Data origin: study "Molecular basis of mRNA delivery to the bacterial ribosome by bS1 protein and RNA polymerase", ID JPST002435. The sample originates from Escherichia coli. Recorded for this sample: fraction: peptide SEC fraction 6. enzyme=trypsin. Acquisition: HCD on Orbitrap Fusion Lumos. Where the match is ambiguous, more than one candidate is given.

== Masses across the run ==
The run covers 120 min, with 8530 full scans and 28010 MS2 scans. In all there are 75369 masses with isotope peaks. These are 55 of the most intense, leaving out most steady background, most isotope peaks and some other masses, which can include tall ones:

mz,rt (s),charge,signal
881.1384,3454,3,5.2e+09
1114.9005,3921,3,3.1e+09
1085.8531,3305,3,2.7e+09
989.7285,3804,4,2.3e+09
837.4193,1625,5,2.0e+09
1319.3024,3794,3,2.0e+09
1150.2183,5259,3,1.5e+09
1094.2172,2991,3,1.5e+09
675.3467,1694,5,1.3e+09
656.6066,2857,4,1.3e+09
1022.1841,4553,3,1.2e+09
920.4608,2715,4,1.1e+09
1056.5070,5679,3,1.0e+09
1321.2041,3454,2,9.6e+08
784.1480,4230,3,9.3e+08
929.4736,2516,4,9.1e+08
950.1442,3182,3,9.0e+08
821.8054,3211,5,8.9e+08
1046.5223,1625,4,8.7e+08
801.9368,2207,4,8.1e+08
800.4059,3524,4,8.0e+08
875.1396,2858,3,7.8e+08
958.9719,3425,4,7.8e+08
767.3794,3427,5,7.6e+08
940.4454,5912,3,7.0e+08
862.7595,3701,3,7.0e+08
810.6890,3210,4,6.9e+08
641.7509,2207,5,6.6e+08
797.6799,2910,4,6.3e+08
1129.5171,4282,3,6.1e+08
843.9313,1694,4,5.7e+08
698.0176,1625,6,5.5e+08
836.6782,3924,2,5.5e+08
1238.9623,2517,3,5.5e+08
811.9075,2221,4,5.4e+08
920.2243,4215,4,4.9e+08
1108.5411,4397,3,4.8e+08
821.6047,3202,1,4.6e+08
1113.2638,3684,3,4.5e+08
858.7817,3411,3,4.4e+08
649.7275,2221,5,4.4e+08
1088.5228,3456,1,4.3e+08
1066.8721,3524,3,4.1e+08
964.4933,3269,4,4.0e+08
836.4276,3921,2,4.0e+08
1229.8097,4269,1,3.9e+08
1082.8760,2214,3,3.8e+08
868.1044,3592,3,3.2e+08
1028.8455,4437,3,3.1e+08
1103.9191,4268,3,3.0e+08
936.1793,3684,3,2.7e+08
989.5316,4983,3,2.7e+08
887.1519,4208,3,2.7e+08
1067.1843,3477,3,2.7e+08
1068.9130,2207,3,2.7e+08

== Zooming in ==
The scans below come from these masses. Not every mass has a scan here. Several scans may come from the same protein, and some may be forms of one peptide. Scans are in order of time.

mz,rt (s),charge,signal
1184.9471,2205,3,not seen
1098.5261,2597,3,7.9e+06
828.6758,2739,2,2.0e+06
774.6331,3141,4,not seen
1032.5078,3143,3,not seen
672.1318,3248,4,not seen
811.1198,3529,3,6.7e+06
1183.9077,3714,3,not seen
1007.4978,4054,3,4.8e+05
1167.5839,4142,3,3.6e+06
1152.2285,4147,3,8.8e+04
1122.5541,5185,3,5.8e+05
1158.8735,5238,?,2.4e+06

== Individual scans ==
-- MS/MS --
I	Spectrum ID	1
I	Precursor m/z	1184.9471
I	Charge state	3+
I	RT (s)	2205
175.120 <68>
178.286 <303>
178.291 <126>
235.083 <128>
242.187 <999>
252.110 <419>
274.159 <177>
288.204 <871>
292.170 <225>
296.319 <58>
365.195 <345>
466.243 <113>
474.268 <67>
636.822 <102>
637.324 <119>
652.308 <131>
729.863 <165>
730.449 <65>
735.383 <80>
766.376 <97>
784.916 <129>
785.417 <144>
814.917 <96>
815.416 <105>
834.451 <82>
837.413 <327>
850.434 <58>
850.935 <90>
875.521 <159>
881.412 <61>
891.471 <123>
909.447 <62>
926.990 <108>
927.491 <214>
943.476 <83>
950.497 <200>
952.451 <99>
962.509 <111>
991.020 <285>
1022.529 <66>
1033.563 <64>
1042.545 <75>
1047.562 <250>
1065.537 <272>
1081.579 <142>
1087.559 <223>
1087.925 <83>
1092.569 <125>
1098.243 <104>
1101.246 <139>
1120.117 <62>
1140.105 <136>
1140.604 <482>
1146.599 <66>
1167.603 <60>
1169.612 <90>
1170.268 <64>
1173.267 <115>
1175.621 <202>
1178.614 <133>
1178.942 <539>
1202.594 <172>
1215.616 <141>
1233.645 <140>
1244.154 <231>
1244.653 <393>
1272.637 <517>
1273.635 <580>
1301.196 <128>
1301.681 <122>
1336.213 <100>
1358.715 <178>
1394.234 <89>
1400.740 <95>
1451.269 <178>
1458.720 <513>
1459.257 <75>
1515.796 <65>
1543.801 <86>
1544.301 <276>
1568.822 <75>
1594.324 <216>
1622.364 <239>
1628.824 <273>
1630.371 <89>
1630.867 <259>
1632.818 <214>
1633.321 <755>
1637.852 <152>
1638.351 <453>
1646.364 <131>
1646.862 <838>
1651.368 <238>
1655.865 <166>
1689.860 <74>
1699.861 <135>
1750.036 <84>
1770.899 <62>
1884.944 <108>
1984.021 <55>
Peptide matches:
- NHLTGETQALHAPVVVNAAGIWGQHIAEYADLR with an M+1 precursor - 99%
Protein: Anaerobic glycerol-3-phosphate dehydrogenase subunit A (glpA, P0A9C1)
Peak assignments: 175.120 y_1; 235.083 b_2-NH3; 252.110 b_2; 288.204 y_2; 365.195 b_3; 466.243 b_4; 474.268 y_4; 636.822 y_11++; 637.324 y_11++ isotope; 652.308 b_6; 729.863 y_12++; 735.383 b_14++; 766.376 y_6; 784.916 b_15++; 785.417 b_15++ isotope; 814.917 y_14++; 815.416 y_14++ isotope; 834.451 b_16++; 837.413 y_7; 850.434 y_15++; 850.935 y_15++ isotope; 881.412 b_8; 891.471 b_17++; 926.990 b_18++; 927.491 b_18++ isotope; 950.497 y_8; 952.451 b_9; 962.509 b_19++; 991.020 b_20++; 1047.562 b_21++; 1065.537 b_10; 1087.559 y_9; 1140.105 y_21++; 1140.604 b_22++; 1146.599 y_32+++; 1175.621 y_22++; 1178.614 precursor-H2O+++; 1178.942 precursor-NH3+++; 1202.594 b_11; 1215.616 y_10; 1244.154 y_23++; 1244.653 y_23++ isotope; 1272.637 y_11; 1273.635 b_12; 1301.681 b_25++; 1336.213 y_25++; 1458.720 y_12; 1543.801 y_29++; 1544.301 y_29++ isotope; 1568.822 b_15; 1594.324 y_30++; 1628.824 y_14; 1632.818 b_31++; 1633.321 b_31++ isotope; 1699.861 y_15; 1770.899 y_16; 1884.944 y_17; 1984.021 y_18

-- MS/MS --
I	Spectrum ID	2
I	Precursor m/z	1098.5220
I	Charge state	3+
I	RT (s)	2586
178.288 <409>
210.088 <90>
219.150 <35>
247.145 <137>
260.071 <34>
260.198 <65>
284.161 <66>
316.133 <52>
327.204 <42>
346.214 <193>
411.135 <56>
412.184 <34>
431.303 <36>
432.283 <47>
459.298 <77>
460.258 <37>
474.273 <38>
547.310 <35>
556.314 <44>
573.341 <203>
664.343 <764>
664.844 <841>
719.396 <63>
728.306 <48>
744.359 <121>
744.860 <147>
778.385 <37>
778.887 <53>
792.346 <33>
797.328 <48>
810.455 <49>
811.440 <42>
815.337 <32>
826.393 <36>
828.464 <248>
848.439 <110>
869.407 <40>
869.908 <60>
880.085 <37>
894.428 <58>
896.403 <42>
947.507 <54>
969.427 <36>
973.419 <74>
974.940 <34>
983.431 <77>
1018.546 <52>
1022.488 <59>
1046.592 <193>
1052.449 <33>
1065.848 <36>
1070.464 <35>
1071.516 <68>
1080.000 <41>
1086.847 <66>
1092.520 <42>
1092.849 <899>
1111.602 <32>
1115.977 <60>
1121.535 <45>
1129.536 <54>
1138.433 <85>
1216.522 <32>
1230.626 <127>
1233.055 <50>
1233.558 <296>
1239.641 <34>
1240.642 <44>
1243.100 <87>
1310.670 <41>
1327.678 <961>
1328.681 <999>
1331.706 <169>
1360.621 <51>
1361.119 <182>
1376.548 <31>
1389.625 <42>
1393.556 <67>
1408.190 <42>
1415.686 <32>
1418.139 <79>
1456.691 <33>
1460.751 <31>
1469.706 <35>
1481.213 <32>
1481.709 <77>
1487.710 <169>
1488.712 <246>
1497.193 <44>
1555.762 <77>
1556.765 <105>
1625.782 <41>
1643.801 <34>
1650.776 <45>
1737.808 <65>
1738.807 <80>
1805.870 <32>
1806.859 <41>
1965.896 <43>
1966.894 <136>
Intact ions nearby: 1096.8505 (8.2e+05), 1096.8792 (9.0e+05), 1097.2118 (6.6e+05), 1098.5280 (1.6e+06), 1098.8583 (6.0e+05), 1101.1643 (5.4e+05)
Peptide matches:
- VFVINPGTPNAEC(+57.02)GVSYC(+57.02)PPDAVEATDTALK with an M+1 precursor - 80%
- VFVINPGTPN(+0.98)AEC(+57.02)GVSYC(+57.02)PPDAVEATDTALK - 5%
Either deamidation, or the instrument picked a heavier isotope.
Protein: Fe/S biogenesis protein NfuA (nfuA, P63022)
Peak assignments (first sequence): 219.150 a_2; 247.145 b_2; 260.198 y_2; 327.204 int. VIN; 346.214 b_3; 411.135 int. SYC(+57.02); 412.184 int. PNAE; 431.303 a_4; 432.283 y_4; 459.298 b_4; 474.273 int. FVIN; 547.310 y_5; 556.314 b_5-NH3; 573.341 b_5; 664.343 y_13++; 664.844 y_13++ isotope; 719.396 y_7; 744.359 y_14++; 744.860 y_14++ isotope; 810.455 b_8-H2O; 811.440 b_8-NH3; 828.464 b_8; 848.439 y_8; 869.407 y_16++; 869.908 y_16++ isotope; 947.507 y_9; 1018.546 y_10; 1092.520 precursor-NH3+++; 1092.849 precursor-NH3+++ isotope; 1230.626 y_12; 1233.055 y_23++; 1233.558 y_23++ isotope; 1239.641 b_12; 1240.642 b_12 isotope; 1327.678 y_13; 1328.681 y_13 isotope; 1360.621 y_26++; 1361.119 y_26++ isotope; 1456.691 b_14; 1469.706 y_14-H2O; 1487.710 y_14; 1488.712 y_14 isotope; 1555.762 b_15; 1556.765 b_15 isotope; 1625.782 b_16-NH3; 1650.776 y_15; 1737.808 y_16; 1738.807 y_16 isotope; 1805.870 b_17; 1806.859 b_17 isotope; 1965.896 b_18; 1966.894 b_18 isotope

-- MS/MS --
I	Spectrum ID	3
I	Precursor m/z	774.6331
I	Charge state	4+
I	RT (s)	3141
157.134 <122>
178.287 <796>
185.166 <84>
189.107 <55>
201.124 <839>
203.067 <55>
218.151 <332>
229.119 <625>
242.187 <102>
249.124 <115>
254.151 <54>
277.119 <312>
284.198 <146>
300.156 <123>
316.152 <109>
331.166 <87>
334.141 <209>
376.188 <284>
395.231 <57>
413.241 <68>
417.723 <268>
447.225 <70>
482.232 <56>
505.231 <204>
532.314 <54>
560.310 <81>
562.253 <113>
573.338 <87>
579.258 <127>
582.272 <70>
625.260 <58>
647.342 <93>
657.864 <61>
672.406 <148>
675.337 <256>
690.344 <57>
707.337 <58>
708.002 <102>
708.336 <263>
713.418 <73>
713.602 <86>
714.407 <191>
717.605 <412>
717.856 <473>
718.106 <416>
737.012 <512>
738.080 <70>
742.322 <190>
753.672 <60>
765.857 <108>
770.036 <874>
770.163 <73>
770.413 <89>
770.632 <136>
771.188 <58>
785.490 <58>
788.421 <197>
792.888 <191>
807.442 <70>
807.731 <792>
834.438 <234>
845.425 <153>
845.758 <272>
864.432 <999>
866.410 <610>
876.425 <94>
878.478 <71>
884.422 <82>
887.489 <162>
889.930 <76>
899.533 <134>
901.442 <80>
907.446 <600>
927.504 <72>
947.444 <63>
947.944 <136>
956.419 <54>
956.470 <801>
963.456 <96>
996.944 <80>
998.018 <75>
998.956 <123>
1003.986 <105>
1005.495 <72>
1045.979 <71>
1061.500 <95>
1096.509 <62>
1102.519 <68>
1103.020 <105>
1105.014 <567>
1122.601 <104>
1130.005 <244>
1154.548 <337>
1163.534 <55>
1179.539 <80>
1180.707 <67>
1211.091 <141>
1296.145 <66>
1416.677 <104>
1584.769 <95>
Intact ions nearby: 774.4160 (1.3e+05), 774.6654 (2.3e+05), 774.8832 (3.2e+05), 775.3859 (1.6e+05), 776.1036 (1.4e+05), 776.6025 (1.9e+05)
Peptide matches:
- DLFEGLLVSDLDGHPAPGVAESWDNKDAK - 99%
Protein: Periplasmic oligopeptide-binding protein OppA (oppA, P23843)
Peak assignments: 201.124 a_2; 203.067 int. SD; 218.151 y_2; 229.119 b_2; 249.124 int. FE-CO; 254.151 int. PGV; 277.119 int. FE; 284.198 int. GLL; 300.156 int. EGL; 316.152 y_3-NH3; 334.141 int. FEG; 376.188 b_3; 413.241 int. EGLL; 447.225 int. LFEG; 482.232 y_8++; 505.231 b_4; 562.253 b_5; 582.272 y_10++; 647.342 a_6; 675.337 b_6; 690.344 y_6; 708.002 y_20+++; 717.605 y_27++++; 717.856 y_27++++ isotope; 718.106 y_27++++ 2nd isotope; 737.012 y_21+++; 770.036 y_22+++; 770.413 b_7-H2O; 788.421 b_7; 792.888 y_15++; 807.731 y_23+++; 845.425 y_24+++; 845.758 y_24+++ isotope; 864.432 y_25+++; 876.425 y_7; 887.489 b_8; 889.930 y_17++; 907.446 y_26+++; 947.444 y_18++; 947.944 y_18++ isotope; 956.470 y_27+++; 963.456 y_8; 1003.986 y_19++; 1061.500 y_20++; 1096.509 y_21-NH3++; 1105.014 y_21++; 1154.548 y_22++; 1163.534 y_10; 1211.091 y_23++; 1296.145 y_25++; 1416.677 y_13; 1584.769 y_15

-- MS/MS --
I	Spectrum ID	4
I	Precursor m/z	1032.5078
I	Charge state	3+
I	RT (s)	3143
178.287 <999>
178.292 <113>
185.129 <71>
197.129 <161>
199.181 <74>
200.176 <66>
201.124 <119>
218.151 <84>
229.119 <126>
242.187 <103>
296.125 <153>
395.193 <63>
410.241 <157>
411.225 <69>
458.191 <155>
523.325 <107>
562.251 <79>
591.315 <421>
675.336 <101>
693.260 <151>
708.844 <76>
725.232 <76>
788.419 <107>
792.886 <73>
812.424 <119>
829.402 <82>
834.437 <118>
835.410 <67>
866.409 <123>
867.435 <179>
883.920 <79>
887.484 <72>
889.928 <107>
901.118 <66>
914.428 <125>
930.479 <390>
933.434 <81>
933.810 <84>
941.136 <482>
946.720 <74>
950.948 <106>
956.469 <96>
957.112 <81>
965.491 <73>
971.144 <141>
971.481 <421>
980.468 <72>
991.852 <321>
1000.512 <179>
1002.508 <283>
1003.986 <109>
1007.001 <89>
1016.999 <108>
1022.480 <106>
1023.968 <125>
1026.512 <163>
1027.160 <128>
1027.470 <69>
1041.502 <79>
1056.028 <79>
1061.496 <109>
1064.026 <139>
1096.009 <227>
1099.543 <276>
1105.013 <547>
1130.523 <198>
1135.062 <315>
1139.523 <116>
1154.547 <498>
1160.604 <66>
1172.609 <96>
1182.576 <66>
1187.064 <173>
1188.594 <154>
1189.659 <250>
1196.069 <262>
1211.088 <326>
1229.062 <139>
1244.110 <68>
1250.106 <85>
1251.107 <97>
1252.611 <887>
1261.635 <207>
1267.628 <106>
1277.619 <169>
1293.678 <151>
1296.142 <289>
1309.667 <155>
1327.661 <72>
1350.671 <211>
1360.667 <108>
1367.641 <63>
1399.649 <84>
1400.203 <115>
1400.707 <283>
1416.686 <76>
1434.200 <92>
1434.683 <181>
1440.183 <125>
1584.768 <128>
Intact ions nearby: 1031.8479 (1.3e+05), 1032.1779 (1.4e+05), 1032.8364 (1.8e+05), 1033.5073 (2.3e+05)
The same neutral mass as scan 3, at another charge and at about the same time. Shared peaks include that scan's y_17++, y_19++, y_20++, y_21++, y_22++, y_23++, y_25++ and y_27+++.
Peptide matches:
- DLFEGLLVSDLDGHPAPGVAESWDNKDAK - 99%
Protein: Periplasmic oligopeptide-binding protein OppA (oppA, P23843)
Peak assignments: 201.124 a_2; 218.151 y_2; 229.119 b_2; 562.251 b_5; 675.336 b_6; 708.844 y_13++; 788.419 b_7; 792.886 y_15++; 887.484 b_8; 889.928 y_17++; 956.469 y_27+++; 1002.508 b_20++; 1003.986 y_19++; 1061.496 y_20++; 1096.009 y_21-H2O++; 1105.013 y_21++; 1154.547 y_22++; 1211.088 y_23++; 1267.628 y_24++; 1296.142 y_25++; 1360.667 y_26++; 1399.649 y_13-NH3; 1416.686 y_13; 1434.200 y_27++; 1584.768 y_15

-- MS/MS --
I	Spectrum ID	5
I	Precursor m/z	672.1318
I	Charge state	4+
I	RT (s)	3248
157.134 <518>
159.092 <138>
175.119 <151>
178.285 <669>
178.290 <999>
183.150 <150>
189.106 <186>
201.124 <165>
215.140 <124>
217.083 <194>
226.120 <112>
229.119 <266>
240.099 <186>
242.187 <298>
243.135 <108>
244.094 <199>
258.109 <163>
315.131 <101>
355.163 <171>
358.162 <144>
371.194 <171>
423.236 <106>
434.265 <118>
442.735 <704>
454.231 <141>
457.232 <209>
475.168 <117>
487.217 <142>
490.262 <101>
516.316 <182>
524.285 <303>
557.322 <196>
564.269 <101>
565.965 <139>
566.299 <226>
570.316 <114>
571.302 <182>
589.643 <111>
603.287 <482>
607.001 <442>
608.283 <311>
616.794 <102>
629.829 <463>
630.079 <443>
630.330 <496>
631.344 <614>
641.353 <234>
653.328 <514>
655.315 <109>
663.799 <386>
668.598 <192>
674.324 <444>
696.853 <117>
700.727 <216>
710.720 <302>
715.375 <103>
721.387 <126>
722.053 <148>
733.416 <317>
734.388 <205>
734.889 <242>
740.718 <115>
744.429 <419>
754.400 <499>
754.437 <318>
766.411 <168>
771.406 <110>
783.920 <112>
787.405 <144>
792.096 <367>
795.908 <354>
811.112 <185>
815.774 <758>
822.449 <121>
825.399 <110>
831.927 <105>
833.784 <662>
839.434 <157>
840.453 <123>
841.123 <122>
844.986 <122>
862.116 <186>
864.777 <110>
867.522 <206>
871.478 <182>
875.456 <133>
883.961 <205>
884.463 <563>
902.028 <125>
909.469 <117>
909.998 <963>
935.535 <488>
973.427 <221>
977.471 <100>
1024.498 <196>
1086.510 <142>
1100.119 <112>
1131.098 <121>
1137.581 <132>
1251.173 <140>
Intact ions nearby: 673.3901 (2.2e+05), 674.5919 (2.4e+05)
Peptide matches:
- LDEVIALLPGAERPTILPLAGDQQR - 99%
Protein: ATP phosphoribosyltransferase (hisG, Q8X8T4)
Peak assignments: 175.119 y_1; 201.124 a_2; 226.120 int. PGA; 229.119 b_2; 240.099 int. GAE-H2O; 244.094 int. AGD; 258.109 int. GAE; 355.163 int. PGAE; 358.162 b_3; 442.735 y_8++; 454.231 int. PLAGD; 457.232 b_4; 570.316 b_5; 603.287 y_5; 607.001 y_17+++; 641.353 b_6; 674.324 y_6; 754.437 b_7; 787.405 y_7; 844.986 b_16++; 867.522 b_8; 884.463 y_8; 909.998 y_17++

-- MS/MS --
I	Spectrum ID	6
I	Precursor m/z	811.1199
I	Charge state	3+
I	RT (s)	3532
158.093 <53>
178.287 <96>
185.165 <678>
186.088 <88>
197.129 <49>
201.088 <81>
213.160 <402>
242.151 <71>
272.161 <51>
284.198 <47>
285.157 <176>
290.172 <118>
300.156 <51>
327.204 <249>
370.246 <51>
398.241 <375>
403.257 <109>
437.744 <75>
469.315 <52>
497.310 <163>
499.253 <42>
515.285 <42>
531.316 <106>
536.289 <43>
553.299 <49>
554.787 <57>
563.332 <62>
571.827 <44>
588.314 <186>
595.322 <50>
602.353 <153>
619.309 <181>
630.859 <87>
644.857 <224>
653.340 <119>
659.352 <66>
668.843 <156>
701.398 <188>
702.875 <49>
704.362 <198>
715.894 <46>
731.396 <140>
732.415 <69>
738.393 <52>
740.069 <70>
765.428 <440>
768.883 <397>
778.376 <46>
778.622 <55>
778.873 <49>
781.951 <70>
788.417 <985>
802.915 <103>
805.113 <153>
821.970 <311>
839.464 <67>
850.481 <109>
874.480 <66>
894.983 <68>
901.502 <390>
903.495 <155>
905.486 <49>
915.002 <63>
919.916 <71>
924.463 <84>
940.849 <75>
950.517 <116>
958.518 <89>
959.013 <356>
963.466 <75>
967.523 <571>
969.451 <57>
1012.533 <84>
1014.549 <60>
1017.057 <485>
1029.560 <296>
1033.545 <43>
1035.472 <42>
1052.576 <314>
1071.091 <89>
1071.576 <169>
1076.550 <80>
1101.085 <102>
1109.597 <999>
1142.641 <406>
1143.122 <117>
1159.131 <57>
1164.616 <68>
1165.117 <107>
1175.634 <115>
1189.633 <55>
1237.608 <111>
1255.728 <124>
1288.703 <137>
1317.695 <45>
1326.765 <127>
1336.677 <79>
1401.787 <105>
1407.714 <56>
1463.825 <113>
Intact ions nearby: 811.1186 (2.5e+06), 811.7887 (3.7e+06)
Peptide matches: none found

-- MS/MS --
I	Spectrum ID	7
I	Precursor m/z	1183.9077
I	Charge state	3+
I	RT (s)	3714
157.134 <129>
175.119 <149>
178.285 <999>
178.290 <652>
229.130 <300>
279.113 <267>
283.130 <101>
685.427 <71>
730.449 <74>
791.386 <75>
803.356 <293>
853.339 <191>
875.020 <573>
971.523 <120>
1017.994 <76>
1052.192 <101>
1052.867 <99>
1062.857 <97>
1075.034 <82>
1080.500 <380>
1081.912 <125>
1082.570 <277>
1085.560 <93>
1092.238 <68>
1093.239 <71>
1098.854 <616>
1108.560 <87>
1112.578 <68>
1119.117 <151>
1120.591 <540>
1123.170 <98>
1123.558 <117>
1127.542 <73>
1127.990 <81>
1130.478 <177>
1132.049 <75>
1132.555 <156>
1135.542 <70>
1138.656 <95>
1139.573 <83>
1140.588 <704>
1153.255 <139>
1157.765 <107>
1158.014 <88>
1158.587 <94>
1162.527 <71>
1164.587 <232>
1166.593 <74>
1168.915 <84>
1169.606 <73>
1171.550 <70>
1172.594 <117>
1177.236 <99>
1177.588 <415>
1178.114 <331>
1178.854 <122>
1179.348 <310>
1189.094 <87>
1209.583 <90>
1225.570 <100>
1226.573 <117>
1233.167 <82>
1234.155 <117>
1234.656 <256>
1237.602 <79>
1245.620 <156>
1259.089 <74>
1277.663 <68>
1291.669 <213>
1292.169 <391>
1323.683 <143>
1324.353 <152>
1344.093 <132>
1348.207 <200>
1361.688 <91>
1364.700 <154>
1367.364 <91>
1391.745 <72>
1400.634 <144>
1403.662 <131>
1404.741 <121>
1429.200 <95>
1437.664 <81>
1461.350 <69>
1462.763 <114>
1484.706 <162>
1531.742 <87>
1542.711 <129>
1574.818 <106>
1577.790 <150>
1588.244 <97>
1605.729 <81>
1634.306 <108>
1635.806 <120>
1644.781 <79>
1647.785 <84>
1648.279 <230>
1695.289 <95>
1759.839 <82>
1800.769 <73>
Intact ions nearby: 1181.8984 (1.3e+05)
Peptide matches:
- ALAPLGNLIAFDVHSTDYC(+57.02)GDFSNPE(+14.02)GVAETVR - 20%
- ALAPLGNLIAFDVHSTDYC(+57.02)GDFSNPEGVAE(+14.02)TVR - 20%
The fragments leave the site open.
Protein: dTDP-4-dehydrorhamnose reductase (rfbD, P37760), if the peptide is right
Peak assignments (first sequence): 157.134 a_2; 175.119 y_1; 971.523 y_9; 1085.560 y_10; 1098.854 y_30+++; 1127.990 y_20++; 1172.594 y_11; 1344.093 y_24++; 1400.634 y_25++; 1542.711 y_28++; 1588.244 b_30++; 1647.785 y_30++; 1648.279 y_30++ isotope

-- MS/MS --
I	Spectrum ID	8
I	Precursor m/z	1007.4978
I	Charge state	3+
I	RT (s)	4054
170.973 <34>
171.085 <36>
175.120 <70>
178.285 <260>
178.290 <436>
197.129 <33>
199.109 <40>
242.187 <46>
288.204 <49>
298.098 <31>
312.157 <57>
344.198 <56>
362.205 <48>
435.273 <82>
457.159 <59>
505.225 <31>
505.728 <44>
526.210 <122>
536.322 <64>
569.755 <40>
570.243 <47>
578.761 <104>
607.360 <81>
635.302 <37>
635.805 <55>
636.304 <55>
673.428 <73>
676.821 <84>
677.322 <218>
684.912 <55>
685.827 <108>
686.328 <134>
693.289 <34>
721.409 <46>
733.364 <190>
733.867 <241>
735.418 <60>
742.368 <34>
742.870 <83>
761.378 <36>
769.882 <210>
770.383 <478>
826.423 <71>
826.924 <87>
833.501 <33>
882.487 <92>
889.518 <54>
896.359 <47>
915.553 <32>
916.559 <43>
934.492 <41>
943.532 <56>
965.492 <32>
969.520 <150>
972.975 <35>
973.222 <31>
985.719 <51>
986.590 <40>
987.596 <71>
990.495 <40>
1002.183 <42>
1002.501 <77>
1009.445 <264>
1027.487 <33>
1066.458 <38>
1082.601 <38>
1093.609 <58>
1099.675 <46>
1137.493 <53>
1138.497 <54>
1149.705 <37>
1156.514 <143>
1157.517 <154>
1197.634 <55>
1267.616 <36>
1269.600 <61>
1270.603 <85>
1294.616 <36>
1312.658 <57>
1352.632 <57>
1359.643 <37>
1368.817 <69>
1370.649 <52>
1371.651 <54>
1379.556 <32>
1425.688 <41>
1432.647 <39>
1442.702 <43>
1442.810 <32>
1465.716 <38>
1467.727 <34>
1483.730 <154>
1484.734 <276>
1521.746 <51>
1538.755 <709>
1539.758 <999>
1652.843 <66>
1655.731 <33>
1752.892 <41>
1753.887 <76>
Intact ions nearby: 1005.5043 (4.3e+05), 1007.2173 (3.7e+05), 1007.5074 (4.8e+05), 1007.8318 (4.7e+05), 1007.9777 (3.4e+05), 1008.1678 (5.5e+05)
Peptide matches:
- HC(+57.02)VEPTNGLFITLPEDDLSFQATFIR - 90%
Protein: Anaerobic glycerol-3-phosphate dehydrogenase subunit A (glpA, P0A9C1)
Peak assignments: 175.120 y_1; 288.204 y_2; 298.098 b_2; 435.273 y_3; 457.159 int. PEDD; 526.210 b_4; 536.322 y_4; 569.755 b_10-NH3++; 570.243 int. PEDDL; 607.360 y_5; 676.821 b_12-NH3++; 733.364 b_13-NH3++; 733.867 b_13-NH3++ isotope; 735.418 y_6; 769.882 y_13++; 826.423 y_14++; 826.924 y_14++ isotope; 882.487 y_7; 969.520 y_8; 1082.601 y_9; 1138.497 b_10-NH3; 1197.634 y_10; 1312.658 y_11; 1352.632 b_12-NH3; 1465.716 b_13-NH3; 1538.755 y_13; 1539.758 y_13 isotope; 1752.892 y_15; 1753.887 y_15 isotope

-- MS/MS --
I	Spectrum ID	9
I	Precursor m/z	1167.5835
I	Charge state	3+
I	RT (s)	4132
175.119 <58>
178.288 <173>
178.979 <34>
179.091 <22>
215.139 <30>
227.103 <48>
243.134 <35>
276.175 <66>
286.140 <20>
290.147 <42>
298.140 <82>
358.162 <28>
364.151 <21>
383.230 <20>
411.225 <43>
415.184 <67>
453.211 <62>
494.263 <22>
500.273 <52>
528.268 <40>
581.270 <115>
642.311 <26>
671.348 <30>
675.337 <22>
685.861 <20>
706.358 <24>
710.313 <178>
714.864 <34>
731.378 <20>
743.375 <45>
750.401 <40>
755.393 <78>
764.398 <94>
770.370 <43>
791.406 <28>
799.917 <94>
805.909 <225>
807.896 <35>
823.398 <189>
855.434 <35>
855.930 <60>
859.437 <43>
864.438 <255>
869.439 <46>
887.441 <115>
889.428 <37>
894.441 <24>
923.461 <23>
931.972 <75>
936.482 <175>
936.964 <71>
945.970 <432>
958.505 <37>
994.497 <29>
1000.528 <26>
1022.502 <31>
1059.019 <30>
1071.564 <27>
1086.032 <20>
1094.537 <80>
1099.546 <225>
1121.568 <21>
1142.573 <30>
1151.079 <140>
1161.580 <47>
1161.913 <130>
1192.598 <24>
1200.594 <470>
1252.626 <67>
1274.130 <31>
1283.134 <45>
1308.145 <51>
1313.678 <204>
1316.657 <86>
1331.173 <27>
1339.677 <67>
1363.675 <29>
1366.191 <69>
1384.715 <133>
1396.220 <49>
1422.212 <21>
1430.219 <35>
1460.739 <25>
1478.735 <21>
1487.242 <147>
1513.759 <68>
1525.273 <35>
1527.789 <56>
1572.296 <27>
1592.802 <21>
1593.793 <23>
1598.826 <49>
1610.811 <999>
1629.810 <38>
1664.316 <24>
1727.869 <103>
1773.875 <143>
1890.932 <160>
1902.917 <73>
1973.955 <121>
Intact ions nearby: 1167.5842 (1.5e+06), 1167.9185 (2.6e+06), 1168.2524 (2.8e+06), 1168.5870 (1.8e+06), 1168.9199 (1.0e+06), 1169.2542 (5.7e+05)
Peptide matches: unidentified

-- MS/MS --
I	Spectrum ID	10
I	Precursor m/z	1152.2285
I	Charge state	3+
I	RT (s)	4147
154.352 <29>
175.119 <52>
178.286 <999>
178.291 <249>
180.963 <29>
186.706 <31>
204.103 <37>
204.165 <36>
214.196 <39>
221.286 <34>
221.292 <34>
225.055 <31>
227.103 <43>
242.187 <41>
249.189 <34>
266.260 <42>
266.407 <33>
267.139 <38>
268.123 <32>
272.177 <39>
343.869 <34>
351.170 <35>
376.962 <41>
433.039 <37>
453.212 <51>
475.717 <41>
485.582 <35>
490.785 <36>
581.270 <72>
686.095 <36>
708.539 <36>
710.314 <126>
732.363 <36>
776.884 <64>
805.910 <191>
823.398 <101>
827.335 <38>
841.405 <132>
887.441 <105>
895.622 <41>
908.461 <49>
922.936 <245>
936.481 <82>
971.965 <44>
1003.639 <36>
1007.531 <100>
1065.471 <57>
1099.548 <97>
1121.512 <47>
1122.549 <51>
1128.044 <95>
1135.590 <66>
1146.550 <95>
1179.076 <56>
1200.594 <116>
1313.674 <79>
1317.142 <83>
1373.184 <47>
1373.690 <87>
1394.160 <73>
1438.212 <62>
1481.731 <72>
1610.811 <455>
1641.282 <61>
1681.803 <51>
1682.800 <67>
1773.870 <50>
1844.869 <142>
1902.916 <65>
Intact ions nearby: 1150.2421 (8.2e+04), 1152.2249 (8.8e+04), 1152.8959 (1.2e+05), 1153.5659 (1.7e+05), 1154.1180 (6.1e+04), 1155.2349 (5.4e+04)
Peptide matches:
- RIED(-18.01)GINQVQC(+57.02)SVAEYPEAITYLLEQYDR - 55%
- RIE(-18.01)DGINQVQC(+57.02)SVAEYPEAITYLLEQYDR - 30%
The fragments leave the site open.
Protein: RNA polymerase sigma factor RpoD (rpoD, P00579)
Peak assignments (first sequence): 175.119 y_1; 227.103 int. PE; 453.212 y_3; 581.270 y_4; 710.314 y_5; 732.363 b_13-H2O++; 776.884 b_14++; 805.910 y_13++; 823.398 y_6; 841.405 b_15++; 887.441 y_14++; 908.461 b_8; 922.936 b_16++; 936.481 y_7; 1007.531 b_9; 1099.548 y_8; 1128.044 b_20++; 1135.590 b_10; 1146.550 precursor-NH3+++; 1200.594 y_9; 1313.674 y_10; 1373.184 b_24++; 1373.690 b_24++ isotope; 1481.731 b_13; 1610.811 y_13; 1641.282 y_28-NH3++; 1681.803 b_15; 1682.800 b_15 isotope; 1773.870 y_14; 1844.869 b_16; 1902.916 y_15

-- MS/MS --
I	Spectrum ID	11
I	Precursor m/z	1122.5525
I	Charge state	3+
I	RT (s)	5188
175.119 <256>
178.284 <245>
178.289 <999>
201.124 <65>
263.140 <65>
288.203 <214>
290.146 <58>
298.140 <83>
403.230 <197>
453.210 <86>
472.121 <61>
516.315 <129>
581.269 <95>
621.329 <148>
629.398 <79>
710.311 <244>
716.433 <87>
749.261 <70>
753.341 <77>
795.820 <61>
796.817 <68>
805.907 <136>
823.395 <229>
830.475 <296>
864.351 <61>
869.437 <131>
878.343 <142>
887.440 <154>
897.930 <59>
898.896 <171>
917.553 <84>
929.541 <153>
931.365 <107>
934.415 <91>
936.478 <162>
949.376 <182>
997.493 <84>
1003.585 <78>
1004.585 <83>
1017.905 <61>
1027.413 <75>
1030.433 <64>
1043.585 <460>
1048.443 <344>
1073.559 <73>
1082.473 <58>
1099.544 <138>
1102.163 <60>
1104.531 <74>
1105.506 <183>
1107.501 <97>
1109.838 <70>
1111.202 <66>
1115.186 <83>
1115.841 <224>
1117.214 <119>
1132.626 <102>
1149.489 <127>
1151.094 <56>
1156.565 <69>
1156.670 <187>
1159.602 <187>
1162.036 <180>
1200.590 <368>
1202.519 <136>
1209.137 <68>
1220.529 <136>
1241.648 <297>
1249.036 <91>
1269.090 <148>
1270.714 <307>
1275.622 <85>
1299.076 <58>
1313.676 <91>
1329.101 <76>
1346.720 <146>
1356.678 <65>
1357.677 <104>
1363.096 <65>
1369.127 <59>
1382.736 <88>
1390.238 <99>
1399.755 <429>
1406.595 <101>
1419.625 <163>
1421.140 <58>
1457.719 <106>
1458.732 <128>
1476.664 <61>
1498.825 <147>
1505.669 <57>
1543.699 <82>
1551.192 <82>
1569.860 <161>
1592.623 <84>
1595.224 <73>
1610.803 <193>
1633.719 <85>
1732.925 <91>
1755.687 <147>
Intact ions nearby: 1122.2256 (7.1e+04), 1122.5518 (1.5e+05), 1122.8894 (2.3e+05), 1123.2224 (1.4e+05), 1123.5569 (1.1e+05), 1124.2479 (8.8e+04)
Peptide matches:
- SLVC(+57.02)EC(+57.02)EAVTAGEVQYAVENLNVNSLLDLR - 99%
Protein: Anaerobic glycerol-3-phosphate dehydrogenase subunit A (glpA, P0A9C1)
Peak assignments: 175.119 y_1; 201.124 b_2; 288.203 y_2; 403.230 y_3; 516.315 y_4; 629.398 y_5; 716.433 y_6; 830.475 y_7; 878.343 b_7; 929.541 y_8; 931.365 b_8-H2O; 949.376 b_8; 1030.433 b_9-H2O; 1043.585 y_9; 1048.443 b_9; 1073.559 y_19++; 1149.489 b_10; 1151.094 y_21-NH3++; 1156.670 y_10; 1159.602 y_21++; 1202.519 b_11-H2O; 1209.137 y_22++; 1220.529 b_11; 1270.714 y_11; 1382.736 y_12-NH3; 1399.755 y_12; 1406.595 b_13; 1498.825 y_13; 1505.669 b_14; 1569.860 y_14; 1633.719 b_15; 1732.925 y_15

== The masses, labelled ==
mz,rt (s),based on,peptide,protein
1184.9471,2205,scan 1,NHLTGETQALHAPVVVNAAGIWGQHIAEYADLR with an M+1 precursor,glpA
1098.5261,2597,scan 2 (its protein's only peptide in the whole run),VFVINPGTPNAEC(+57.02)GVSYC(+57.02)PPDAVEATDTALK with an M+1 precursor (uncertain),nfuA (rests on one peptide)
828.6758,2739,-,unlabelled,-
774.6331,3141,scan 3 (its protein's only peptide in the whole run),DLFEGLLVSDLDGHPAPGVAESWDNKDAK,oppA (rests on one peptide)
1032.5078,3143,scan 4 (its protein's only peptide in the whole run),DLFEGLLVSDLDGHPAPGVAESWDNKDAK,oppA (rests on one peptide)
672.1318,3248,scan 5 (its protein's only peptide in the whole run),LDEVIALLPGAERPTILPLAGDQQR,hisG (rests on one peptide)
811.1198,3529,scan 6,unlabelled,-
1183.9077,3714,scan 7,ALAPLGNLIAFDVHSTDYC(+57.02)GDFSNPE(+14.02)GVAETVR (only a guess),"rfbD, if the peptide is right"
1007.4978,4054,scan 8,HC(+57.02)VEPTNGLFITLPEDDLSFQATFIR,glpA
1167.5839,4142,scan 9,unlabelled,-
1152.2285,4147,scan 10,RIED(-18.01)GINQVQC(+57.02)SVAEYPEAITYLLEQYDR (site uncertain),rpoD
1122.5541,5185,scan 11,SLVC(+57.02)EC(+57.02)EAVTAGEVQYAVENLNVNSLLDLR,glpA
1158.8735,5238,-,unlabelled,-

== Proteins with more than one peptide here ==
- Scans 1, 8 and 11: 3 peptides of Anaerobic glycerol-3-phosphate dehydrogenase subunit A (glpA, P0A9C1). These scans cover residues 84-109, 191-223 and 431-460 of its 542 residues.